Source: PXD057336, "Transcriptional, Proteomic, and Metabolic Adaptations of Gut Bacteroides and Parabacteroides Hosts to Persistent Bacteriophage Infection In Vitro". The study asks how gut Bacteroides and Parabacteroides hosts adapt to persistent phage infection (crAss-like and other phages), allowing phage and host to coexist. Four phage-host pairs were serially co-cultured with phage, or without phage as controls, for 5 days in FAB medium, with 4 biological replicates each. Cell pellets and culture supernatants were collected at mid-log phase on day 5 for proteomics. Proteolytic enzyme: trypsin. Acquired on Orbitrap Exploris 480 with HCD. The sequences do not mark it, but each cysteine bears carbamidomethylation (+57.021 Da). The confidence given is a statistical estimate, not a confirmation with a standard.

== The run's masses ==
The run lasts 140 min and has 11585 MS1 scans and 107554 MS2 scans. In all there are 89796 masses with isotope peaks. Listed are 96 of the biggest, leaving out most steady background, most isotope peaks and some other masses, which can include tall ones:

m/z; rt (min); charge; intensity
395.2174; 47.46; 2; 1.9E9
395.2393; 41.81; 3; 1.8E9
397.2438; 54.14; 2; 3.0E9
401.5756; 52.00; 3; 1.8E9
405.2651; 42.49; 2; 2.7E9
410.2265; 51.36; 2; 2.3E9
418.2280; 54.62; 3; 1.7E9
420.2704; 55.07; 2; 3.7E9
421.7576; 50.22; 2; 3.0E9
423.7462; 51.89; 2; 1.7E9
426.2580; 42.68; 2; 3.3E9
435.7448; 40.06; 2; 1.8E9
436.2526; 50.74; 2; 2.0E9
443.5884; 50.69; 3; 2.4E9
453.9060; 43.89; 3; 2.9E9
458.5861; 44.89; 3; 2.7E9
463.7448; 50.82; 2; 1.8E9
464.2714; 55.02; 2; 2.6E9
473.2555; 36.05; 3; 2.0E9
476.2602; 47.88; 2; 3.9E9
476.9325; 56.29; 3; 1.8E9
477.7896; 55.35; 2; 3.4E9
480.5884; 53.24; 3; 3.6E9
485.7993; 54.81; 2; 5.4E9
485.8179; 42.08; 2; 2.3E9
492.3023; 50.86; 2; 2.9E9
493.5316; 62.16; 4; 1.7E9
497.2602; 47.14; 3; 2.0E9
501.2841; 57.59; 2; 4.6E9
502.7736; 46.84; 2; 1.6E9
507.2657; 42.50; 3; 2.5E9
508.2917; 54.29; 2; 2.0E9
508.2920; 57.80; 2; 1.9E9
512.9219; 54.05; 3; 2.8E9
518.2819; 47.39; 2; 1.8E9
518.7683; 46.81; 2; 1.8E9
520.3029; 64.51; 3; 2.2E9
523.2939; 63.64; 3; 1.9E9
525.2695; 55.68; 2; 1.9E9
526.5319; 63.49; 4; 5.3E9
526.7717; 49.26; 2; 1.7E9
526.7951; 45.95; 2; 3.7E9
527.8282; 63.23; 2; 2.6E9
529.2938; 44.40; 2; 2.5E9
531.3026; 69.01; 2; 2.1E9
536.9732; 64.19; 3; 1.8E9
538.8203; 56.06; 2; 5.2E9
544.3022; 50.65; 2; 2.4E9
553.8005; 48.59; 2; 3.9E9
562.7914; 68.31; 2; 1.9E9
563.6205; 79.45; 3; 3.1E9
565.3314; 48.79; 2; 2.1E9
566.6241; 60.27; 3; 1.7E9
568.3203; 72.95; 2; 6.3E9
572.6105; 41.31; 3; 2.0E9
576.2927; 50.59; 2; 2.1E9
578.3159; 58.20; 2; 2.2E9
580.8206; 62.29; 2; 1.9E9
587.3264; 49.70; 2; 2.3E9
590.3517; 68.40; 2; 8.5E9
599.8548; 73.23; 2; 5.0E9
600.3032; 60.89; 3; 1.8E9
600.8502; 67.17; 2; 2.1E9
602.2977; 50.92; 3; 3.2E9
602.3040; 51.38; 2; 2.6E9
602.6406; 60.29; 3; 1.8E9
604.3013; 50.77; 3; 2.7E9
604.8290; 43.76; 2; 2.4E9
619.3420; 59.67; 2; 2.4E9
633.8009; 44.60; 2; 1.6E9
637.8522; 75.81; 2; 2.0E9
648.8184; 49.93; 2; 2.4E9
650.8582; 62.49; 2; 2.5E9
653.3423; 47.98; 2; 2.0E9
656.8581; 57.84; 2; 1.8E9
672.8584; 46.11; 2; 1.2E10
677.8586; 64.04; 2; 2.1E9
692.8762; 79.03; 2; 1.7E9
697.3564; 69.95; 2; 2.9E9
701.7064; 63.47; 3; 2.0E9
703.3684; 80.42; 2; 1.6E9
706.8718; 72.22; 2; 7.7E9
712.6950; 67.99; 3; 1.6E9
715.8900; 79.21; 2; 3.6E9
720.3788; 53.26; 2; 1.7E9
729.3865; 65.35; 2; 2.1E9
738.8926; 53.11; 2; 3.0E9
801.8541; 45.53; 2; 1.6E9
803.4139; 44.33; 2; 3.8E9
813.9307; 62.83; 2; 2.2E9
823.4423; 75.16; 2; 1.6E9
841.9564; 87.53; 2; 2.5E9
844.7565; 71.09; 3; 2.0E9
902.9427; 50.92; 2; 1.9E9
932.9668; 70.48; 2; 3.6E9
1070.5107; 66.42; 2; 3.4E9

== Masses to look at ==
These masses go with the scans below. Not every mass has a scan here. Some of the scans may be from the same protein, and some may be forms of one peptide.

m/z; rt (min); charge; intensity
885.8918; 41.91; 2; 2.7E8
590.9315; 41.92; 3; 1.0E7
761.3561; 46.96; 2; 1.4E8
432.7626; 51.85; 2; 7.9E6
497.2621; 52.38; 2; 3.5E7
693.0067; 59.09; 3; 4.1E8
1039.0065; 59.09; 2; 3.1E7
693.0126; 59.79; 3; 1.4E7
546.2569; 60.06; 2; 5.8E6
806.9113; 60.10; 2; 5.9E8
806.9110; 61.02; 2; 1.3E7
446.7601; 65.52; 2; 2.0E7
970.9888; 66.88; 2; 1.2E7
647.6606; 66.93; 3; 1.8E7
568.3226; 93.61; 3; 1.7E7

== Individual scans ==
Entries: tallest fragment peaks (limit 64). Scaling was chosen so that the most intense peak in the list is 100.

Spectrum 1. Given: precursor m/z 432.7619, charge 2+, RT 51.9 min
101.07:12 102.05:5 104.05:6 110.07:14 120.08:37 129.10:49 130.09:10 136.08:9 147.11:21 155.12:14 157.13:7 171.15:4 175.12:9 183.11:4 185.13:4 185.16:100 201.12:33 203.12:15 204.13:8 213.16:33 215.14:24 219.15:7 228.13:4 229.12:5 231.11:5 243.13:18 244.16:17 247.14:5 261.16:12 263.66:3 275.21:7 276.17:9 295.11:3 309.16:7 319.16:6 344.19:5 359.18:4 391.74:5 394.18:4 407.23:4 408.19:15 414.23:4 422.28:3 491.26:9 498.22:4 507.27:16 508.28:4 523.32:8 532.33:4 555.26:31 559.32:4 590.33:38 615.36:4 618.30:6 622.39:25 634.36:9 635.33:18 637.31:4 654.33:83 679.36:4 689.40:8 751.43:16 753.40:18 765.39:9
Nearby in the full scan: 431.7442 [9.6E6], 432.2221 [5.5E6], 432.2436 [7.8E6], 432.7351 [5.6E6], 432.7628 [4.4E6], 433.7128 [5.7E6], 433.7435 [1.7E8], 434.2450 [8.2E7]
Ions assigned:
147.11	y(1)
275.21	y(2)
422.28	y(3)
523.32	y(4)
622.39	y(5)
751.43	y(6)
243.13	b(2)
129.10	y(1)-H2O
130.09	y(1)-NH3
215.14	a(2)
102.05	Imm-E
120.08	Imm-F
Peptide candidates:
- LEVTFKK [99%]

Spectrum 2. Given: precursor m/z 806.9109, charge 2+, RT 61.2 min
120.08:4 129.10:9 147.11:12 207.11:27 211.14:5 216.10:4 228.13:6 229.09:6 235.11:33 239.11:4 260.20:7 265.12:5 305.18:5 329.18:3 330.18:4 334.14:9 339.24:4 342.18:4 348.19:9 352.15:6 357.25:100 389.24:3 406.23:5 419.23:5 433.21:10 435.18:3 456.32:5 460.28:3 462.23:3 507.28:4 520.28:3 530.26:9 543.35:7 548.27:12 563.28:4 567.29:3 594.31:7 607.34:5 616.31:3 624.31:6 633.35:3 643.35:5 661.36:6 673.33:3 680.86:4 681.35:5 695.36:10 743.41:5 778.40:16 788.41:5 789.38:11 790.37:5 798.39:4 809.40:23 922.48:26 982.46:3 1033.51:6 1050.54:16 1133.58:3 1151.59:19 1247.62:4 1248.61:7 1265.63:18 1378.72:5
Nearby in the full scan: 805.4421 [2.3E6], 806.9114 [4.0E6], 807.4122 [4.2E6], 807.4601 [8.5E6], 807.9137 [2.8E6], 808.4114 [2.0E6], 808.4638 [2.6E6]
Ions assigned:
147.11	y(1)
305.18	y(3)
406.23	y(4)
507.28	y(5)
594.31	y(6)
695.36	y(7)
809.40	y(8)
922.48	y(9)
1050.54	y(10)
1151.59	y(11)
1265.63	y(12)
1378.72	y(13)
235.11	b(2)
348.19	b(3)
462.23	b(4)
563.28	b(5)
129.10	y(1)-H2O
1033.51	y(10)-NH3
1133.58	y(11)-H2O
567.29	y(11)-H2O^2+
1247.62	y(12)-H2O
1248.61	y(12)-NH3
624.31	y(12)-H2O^2+
680.86	y(13)-H2O^2+
681.35	y(13)-NH3^2+
330.18	b(3)-H2O
673.33	b(6)-H2O
207.11	a(2)
798.39	precursor-NH3^2+
216.10	internal-NT
228.13	internal-LN
329.18	internal-LNT
120.08	Imm-F
Peptide candidates:
- SFLNTQLNTSTTGTK [99%]

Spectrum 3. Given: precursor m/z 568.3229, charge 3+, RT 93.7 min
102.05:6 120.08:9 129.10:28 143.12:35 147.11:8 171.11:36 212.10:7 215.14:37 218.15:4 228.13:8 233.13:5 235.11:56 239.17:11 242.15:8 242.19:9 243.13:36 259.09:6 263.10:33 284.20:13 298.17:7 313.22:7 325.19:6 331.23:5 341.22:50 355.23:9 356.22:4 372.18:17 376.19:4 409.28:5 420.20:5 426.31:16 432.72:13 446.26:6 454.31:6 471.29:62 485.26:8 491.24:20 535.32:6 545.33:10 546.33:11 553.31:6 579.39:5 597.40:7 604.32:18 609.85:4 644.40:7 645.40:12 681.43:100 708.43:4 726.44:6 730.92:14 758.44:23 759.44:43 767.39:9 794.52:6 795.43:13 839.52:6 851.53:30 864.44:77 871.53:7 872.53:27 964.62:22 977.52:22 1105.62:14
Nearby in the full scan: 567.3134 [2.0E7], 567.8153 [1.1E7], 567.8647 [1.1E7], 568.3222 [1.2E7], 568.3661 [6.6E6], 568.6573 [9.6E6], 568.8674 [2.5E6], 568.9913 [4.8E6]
Ions assigned:
420.20	y(3)
491.24	y(4)
604.32	y(5)
767.39	y(6)
864.44	y(7)
432.72	y(7)^2+
977.52	y(8)
1105.62	y(9)
553.31	y(9)^2+
609.85	y(10)^2+
730.92	y(12)^2+
795.43	y(13)^2+
243.13	b(2)
372.18	b(3)
485.26	b(4)
726.44	b(6)
839.52	b(7)
708.43	b(6)-H2O
215.14	a(2)
356.22	internal-ELI
102.05	Imm-E
Peptide candidates:
- IEELIKLPYLANMR [99%]
Apparently also in the isolation window: DFINVVDLAK [z=2] - y(1) 147.11, y(2) 218.15, b(2) 263.10, y(3) 331.23, b(3) 376.19, y(4) 446.26, y(5) 545.33, y(6) 644.40, y(7) 758.44, y(8) 871.53

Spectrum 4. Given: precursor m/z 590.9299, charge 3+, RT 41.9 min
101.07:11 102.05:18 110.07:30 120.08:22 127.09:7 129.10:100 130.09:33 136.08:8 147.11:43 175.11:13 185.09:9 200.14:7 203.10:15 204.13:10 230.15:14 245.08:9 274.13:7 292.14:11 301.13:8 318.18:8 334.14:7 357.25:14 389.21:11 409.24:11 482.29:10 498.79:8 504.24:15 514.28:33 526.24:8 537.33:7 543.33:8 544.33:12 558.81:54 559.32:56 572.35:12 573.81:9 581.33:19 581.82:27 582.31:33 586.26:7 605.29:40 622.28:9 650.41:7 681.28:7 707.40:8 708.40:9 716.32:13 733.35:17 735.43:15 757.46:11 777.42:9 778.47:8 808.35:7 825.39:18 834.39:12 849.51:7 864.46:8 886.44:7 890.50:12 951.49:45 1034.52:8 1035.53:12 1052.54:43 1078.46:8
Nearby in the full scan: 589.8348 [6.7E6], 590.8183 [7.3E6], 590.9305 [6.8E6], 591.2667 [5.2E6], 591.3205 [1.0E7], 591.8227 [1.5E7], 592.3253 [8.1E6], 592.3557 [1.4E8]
Ions assigned:
147.11	y(1)
204.13	y(2)
318.18	y(3)
389.21	y(4)
504.24	y(5)
605.29	y(6)
733.35	y(7)
834.39	y(8)
1078.46	y(10)
203.10	b(2)
622.28	b(6)
808.35	b(8)
129.10	y(1)-H2O
130.09	y(1)-NH3
716.32	y(7)-NH3
185.09	b(2)-H2O
175.11	a(2)
334.14	internal-FAD
101.07	Imm-Q
102.05	Imm-E
120.08	Imm-F
Peptide candidates:
- TTTGNFADETQTDANGK [99%]
Apparently also in the isolation window: GPHLM[Oxidation]TTAPIK [z=2] - b(3) 292.14, y(3) 357.25, y(7) 777.42, b(8) 825.39, y(8) 890.50, b(10) 1035.53

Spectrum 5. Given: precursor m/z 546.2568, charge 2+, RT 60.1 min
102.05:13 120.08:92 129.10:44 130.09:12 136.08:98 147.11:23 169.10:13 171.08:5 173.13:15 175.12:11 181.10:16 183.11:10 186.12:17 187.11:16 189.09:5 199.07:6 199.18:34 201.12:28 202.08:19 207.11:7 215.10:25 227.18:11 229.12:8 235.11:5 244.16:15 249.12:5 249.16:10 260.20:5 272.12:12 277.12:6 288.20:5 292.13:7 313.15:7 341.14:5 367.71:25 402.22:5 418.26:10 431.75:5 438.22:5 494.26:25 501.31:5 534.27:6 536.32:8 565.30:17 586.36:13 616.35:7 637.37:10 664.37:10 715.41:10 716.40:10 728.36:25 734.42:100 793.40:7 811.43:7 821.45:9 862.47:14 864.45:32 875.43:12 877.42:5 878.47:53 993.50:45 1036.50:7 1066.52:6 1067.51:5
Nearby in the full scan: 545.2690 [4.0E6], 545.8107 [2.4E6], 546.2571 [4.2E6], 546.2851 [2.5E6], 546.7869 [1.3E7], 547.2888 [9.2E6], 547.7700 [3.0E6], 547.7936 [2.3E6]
Ions assigned:
147.11	y(1)
260.20	y(2)
418.26	y(4)
565.30	y(5)
728.36	y(6)
875.43	y(7)
438.22	y(7)^2+
129.10	y(1)-H2O
130.09	y(1)-NH3
201.12	y(4)-NH3^2+
664.37	y(6)-CH4SO
811.43	y(7)-CH4SO
199.07	b(2)-H2O
102.05	a(1)
189.09	a(2)
120.08	Imm-F
136.08	Imm-Y
Peptide candidates:
- ESFYM[Oxidation]ASLK [99%]
Apparently also in the isolation window: VDGSPTTFLR [z=2] - y(1) 175.12, b(2) 215.10, b(3) 272.12, y(2) 288.20, y(4) 536.32, y(5) 637.37, y(6) 734.42, y(7) 821.45, y(8) 878.47, y(9) 993.50

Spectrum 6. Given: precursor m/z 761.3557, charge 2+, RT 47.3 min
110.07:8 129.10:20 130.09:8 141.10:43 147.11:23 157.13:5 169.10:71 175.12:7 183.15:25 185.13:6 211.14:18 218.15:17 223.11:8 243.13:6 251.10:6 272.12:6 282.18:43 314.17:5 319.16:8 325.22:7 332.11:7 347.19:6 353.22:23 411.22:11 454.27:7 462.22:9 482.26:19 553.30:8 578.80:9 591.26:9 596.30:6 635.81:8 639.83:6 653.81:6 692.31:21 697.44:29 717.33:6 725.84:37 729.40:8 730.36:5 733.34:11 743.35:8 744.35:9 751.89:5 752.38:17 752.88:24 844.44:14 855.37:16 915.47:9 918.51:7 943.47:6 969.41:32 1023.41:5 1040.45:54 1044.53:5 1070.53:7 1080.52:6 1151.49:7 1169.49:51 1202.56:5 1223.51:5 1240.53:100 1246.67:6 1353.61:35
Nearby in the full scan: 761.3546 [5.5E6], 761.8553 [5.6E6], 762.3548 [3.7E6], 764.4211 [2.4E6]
Ions assigned:
147.11	y(1)
218.15	y(2)
347.19	y(3)
462.22	y(4)
591.26	y(5)
692.31	y(6)
855.37	y(7)
969.41	y(8)
1040.45	y(9)
1169.49	y(10)
1240.53	y(11)
1353.61	y(12)
725.84	y(13)^2+
169.10	b(2)
282.18	b(3)
353.22	b(4)
482.26	b(5)
553.30	b(6)
129.10	y(1)-H2O
130.09	y(1)-NH3
1151.49	y(10)-H2O
1223.51	y(11)-NH3
141.10	a(2)
325.22	a(4)
454.27	a(5)
157.13	internal-IA-CO
183.15	internal-PI-CO
185.13	internal-IA
211.14	internal-PI
272.12	internal-AEA
314.17	internal-IAE
411.22	internal-PIAE
596.30	internal-PIAEAN
Peptide candidates:
- APIAEANYTEDEAK [99%]

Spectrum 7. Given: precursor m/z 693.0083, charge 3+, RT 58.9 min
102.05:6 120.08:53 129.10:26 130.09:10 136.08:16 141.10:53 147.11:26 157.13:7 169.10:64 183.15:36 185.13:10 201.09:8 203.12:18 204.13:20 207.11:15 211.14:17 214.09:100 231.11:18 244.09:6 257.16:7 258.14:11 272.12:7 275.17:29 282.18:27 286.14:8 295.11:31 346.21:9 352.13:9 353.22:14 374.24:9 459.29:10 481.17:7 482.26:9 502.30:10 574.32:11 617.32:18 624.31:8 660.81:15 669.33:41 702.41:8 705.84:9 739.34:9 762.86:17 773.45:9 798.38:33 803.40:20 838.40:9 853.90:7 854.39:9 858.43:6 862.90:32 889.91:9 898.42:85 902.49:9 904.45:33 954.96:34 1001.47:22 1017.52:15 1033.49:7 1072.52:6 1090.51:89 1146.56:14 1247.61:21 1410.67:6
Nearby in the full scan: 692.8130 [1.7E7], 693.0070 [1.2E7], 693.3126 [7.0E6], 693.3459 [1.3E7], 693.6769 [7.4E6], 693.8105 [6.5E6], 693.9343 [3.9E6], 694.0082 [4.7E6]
Against scan 6, the neutral mass is about 555.31 Da heavier. The peaks in common include scan 6's b(2), b(3), b(4), b(5) and y(1). Shifted by that mass: scan 6's y(2) to 773.45 (y(8) here), y(3) to 902.49 (y(9) here), y(4) to 1017.52 (y(10) here), y(5) to 1146.56 (y(11) here), y(6) to 1247.61 (y(12) here).
Ions assigned:
147.11	y(1)
204.13	y(2)
275.17	y(3)
346.21	y(4)
459.29	y(5)
574.32	y(6)
702.41	y(7)
773.45	y(8)
902.49	y(9)
1017.52	y(10)
1146.56	y(11)
1247.61	y(12)
624.31	y(12)^2+
1410.67	y(13)
705.84	y(13)^2+
762.86	y(14)^2+
798.38	y(15)^2+
862.90	y(16)^2+
898.42	y(17)^2+
954.96	y(18)^2+
669.33	y(19)^3+
169.10	b(2)
282.18	b(3)
353.22	b(4)
482.26	b(5)
129.10	y(1)-H2O
130.09	y(1)-NH3
257.16	y(3)-H2O
258.14	y(3)-NH3
853.90	y(16)-H2O^2+
854.39	y(16)-NH3^2+
889.91	y(17)-NH3^2+
141.10	a(2)
157.13	internal-IA-CO
183.15	internal-PI-CO
185.13	internal-IA
201.09	internal-AE
211.14	internal-PI
272.12	internal-AEA
102.05	Imm-E
136.08	Imm-Y
Peptide candidates:
- APIAEANYTEDEAKDLAAGK [99%]
Apparently also in the isolation window: FM[Oxidation]GETWDQVQK [z=2] - b(2) 295.11, b(3) 352.13, y(3) 374.24, b(4) 481.17, y(4) 502.30, y(5) 617.32, y(6) 803.40, y(7) 904.45, y(8) 1033.49, y(9) 1090.51

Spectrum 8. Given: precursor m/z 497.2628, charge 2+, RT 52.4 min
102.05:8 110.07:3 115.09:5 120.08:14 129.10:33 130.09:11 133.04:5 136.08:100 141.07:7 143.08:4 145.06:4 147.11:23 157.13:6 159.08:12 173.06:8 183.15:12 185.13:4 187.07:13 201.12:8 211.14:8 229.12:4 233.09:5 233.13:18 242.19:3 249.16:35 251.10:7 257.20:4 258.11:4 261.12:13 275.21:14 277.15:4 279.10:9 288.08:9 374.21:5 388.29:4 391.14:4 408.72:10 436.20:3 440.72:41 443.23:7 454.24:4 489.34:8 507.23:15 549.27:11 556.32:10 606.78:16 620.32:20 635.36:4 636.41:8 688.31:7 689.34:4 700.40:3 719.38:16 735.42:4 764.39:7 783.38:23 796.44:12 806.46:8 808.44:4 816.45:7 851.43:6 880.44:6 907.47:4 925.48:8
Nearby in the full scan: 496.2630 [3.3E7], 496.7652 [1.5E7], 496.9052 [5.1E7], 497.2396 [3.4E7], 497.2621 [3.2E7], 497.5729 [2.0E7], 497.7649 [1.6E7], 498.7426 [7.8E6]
Ions assigned:
436.20	y(3)
507.23	y(4)
620.32	y(5)
783.38	y(6)
880.44	y(7)
440.72	y(7)^2+
211.14	b(2)
374.21	b(3)
443.23	y(4)-CH4SO
556.32	y(5)-CH4SO
719.38	y(6)-CH4SO
408.72	y(7)-CH4SO^2+
183.15	a(2)
136.08	Imm-Y
Peptide candidates:
- LPYLANM[Oxidation]R [99%]
Apparently also in the isolation window: LYDGDECFTIKK [z=3] - y(1) 147.11, y(2) 275.21, b(2) 277.15, y(3) 388.29, y(4) 489.34, y(5) 636.41, y(6) 796.44, y(7) 925.48

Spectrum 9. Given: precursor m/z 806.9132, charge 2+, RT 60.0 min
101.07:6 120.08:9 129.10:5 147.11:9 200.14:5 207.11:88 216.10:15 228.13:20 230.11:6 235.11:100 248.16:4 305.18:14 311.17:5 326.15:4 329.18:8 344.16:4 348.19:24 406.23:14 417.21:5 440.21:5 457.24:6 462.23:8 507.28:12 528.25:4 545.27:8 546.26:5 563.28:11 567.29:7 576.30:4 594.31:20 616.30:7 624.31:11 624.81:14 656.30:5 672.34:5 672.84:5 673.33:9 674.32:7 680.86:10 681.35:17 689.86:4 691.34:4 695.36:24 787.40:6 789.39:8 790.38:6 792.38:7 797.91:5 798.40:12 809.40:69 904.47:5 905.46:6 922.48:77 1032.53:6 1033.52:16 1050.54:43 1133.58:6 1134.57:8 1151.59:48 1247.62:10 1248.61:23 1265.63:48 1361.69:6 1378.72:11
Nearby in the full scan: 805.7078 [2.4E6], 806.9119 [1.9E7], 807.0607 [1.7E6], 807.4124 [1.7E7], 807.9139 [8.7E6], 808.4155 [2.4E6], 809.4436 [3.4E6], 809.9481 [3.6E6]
Same precursor as scan 2. Recurring here: that scan's y(6), y(7), y(8), y(9), y(10), y(11), y(12) and y(13).
Ions assigned:
147.11	y(1)
248.16	y(2)
305.18	y(3)
406.23	y(4)
507.28	y(5)
594.31	y(6)
695.36	y(7)
809.40	y(8)
922.48	y(9)
1050.54	y(10)
1151.59	y(11)
576.30	y(11)^2+
1265.63	y(12)
1378.72	y(13)
689.86	y(13)^2+
235.11	b(2)
348.19	b(3)
462.23	b(4)
563.28	b(5)
691.34	b(6)
129.10	y(1)-H2O
792.38	y(8)-NH3
904.47	y(9)-H2O
905.46	y(9)-NH3
1032.53	y(10)-H2O
1033.52	y(10)-NH3
1133.58	y(11)-H2O
567.29	y(11)-H2O^2+
1247.62	y(12)-H2O
1248.61	y(12)-NH3
624.31	y(12)-H2O^2+
624.81	y(12)-NH3^2+
1361.69	y(13)-NH3
680.86	y(13)-H2O^2+
681.35	y(13)-NH3^2+
545.27	b(5)-H2O
673.33	b(6)-H2O
674.32	b(6)-NH3
787.40	b(7)-NH3
207.11	a(2)
797.91	precursor-H2O^2+
798.40	precursor-NH3^2+
200.14	internal-LN-CO
216.10	internal-NT
228.13	internal-LN
230.11	internal-TQ
311.17	internal-LNT-H2O
326.15	internal-NTQ-H2O
329.18	internal-LNT
344.16	internal-NTQ
457.24	internal-LNTQ
101.07	Imm-Q
120.08	Imm-F
1134.57	y(11)-H2O 13C
Peptide candidates:
- SFLNTQLNTSTTGTK [99%]

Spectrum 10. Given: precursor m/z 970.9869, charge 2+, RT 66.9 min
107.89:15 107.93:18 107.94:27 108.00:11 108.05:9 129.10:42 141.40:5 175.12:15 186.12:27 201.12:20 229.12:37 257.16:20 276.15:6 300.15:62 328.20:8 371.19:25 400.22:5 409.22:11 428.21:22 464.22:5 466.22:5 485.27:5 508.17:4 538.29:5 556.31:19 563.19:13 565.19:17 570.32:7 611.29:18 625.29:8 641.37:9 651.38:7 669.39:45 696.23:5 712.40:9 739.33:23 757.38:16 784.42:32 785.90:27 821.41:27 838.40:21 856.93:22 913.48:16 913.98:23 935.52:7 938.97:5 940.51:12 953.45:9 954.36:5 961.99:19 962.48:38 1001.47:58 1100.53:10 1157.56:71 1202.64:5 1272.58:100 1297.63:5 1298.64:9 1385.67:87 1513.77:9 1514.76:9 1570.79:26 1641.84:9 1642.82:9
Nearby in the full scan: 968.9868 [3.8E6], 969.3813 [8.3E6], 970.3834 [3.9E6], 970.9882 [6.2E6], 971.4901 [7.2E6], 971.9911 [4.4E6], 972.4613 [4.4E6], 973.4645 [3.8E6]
Ions assigned:
175.12	y(1)
409.22	y(3)
625.29	y(5)
739.33	y(6)
838.40	y(7)
1001.47	y(8)
1100.53	y(9)
1157.56	y(10)
1272.58	y(11)
1385.67	y(12)
1513.77	y(13)
757.38	y(13)^2+
1570.79	y(14)
785.90	y(14)^2+
821.41	y(15)^2+
856.93	y(16)^2+
913.48	y(17)^2+
229.12	b(2)
300.15	b(3)
371.19	b(4)
428.21	b(5)
556.31	b(6)
669.39	b(7)
784.42	b(8)
940.51	b(10)
1202.64	b(12)
651.38	b(7)-H2O
201.12	a(2)
400.22	a(5)
961.99	precursor-H2O^2+
962.48	precursor-NH3^2+
186.12	internal-GK
257.16	internal-AGK
328.20	internal-AAGK
464.22	internal-YVNS
913.98	y(17)^2+ 13C
1514.76	y(13) 13C
Peptide candidates:
- DLAAGKIDGVYVNSEYAR [99%]

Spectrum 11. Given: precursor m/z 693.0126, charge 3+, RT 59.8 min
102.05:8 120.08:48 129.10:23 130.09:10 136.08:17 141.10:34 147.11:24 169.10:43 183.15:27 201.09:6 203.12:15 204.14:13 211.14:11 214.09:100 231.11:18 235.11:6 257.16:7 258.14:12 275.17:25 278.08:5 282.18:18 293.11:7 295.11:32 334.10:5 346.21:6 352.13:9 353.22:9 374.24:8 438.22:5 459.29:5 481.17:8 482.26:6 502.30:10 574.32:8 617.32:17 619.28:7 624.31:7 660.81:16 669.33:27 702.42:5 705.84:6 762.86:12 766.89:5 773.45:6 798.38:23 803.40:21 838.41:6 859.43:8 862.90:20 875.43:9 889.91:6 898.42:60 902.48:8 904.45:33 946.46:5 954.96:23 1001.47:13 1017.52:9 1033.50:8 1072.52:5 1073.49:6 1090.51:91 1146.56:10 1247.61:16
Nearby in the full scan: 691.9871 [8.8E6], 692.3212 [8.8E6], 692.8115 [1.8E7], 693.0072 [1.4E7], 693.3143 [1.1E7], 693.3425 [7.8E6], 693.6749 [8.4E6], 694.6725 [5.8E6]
The same precursor as scan 7. Recurring here: that scan's y(12)^2+, y(13)^2+, y(14)^2+, y(15)^2+, y(16)^2+, y(17)^2+, y(18)^2+ and y(19)^3+.
Ions assigned:
147.11	y(1)
204.14	y(2)
275.17	y(3)
346.21	y(4)
459.29	y(5)
574.32	y(6)
702.42	y(7)
773.45	y(8)
1017.52	y(10)
1146.56	y(11)
1247.61	y(12)
624.31	y(12)^2+
705.84	y(13)^2+
762.86	y(14)^2+
798.38	y(15)^2+
862.90	y(16)^2+
898.42	y(17)^2+
954.96	y(18)^2+
669.33	y(19)^3+
169.10	b(2)
282.18	b(3)
353.22	b(4)
482.26	b(5)
129.10	y(1)-H2O
130.09	y(1)-NH3
257.16	y(3)-H2O
258.14	y(3)-NH3
889.91	y(17)-NH3^2+
946.46	y(18)-NH3^2+
141.10	a(2)
183.15	internal-PI-CO
201.09	internal-AE
211.14	internal-PI
102.05	Imm-E
136.08	Imm-Y
Peptide candidates:
- APIAEANYTEDEAKDLAAGK [90%]
Apparently also in the isolation window: FM[Oxidation]GETWDQVQK [z=2] - b(2) 295.11, b(3) 352.13, y(3) 374.24, b(4) 481.17, y(4) 502.30, y(5) 617.32, y(6) 803.40, y(7) 904.45, y(8) 1033.50, y(9) 1090.51

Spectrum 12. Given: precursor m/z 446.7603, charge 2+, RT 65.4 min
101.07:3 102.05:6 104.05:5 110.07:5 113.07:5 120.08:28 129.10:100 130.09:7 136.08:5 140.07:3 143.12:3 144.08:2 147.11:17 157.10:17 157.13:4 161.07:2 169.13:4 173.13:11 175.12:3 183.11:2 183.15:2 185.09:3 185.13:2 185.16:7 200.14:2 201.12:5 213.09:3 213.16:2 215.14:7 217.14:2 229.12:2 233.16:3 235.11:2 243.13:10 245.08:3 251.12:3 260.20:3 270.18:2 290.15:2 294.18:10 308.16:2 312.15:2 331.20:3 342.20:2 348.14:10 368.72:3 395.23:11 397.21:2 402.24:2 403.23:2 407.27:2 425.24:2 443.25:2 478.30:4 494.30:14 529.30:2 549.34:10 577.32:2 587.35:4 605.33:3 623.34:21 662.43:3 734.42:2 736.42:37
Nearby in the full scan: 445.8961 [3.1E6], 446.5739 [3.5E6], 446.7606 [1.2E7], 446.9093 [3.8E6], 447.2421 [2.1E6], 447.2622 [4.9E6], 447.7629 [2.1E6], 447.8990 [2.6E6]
Ions assigned:
147.11	y(1)
294.18	y(2)
395.23	y(3)
494.30	y(4)
623.34	y(5)
736.42	y(6)
368.72	y(6)^2+
157.10	b(2)
270.18	b(3)
130.09	y(1)-NH3
605.33	y(5)-H2O
129.10	a(2)
173.13	internal-VT-CO
183.11	internal-VT-H2O
185.16	internal-VL-CO
201.12	internal-VT
213.16	internal-VL
215.14	internal-LE-CO
229.12	internal-EV
243.13	internal-LE
342.20	internal-VLE
443.25	internal-LEVT
102.05	Imm-E
120.08	Imm-F
Peptide candidates:
- GVLEVTFK [99%]

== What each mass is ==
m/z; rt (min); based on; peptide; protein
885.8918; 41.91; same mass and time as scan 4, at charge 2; TTTGNFADETQTDANGK; Cell surface protein (A0AAQ0LIL2)
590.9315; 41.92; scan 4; TTTGNFADETQTDANGK; Cell surface protein (A0AAQ0LIL2)
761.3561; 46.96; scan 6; APIAEANYTEDEAK; Cell surface protein (A0AAQ0LIL2)
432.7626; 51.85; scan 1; LEVTFKK; Cell surface protein (A0AAQ0LIL2)
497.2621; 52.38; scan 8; LPYLANM[Oxidation]R; Cell surface protein (A0AAQ0LIL2)
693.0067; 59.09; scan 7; APIAEANYTEDEAKDLAAGK; Cell surface protein (A0AAQ0LIL2)
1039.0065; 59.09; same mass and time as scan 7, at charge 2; APIAEANYTEDEAKDLAAGK; Cell surface protein (A0AAQ0LIL2)
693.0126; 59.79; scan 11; APIAEANYTEDEAKDLAAGK; Cell surface protein (A0AAQ0LIL2)
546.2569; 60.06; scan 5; ESFYM[Oxidation]ASLK; Cell surface protein (A0AAQ0LIL2)
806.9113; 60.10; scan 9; SFLNTQLNTSTTGTK; Cell surface protein (A0AAQ0LIL2)
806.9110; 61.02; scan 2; SFLNTQLNTSTTGTK; Cell surface protein (A0AAQ0LIL2)
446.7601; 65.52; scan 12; GVLEVTFK; Cell surface protein (A0AAQ0LIL2)
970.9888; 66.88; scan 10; DLAAGKIDGVYVNSEYAR; Cell surface protein (A0AAQ0LIL2)
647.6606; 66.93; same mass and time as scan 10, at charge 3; DLAAGKIDGVYVNSEYAR; Cell surface protein (A0AAQ0LIL2)
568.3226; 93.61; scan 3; IEELIKLPYLANMR; Cell surface protein (A0AAQ0LIL2)

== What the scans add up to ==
- Scans 1, 2, 3, 4, 5, 6, 7, 8, 9, 10, 11 and 12: 10 peptides of Cell surface protein (DWX27_23740, A0AAQ0LIL2, Bacteroides intestinalis). These scans cover residues 285-293, 296-365 and 371-387 of its 1050 residues.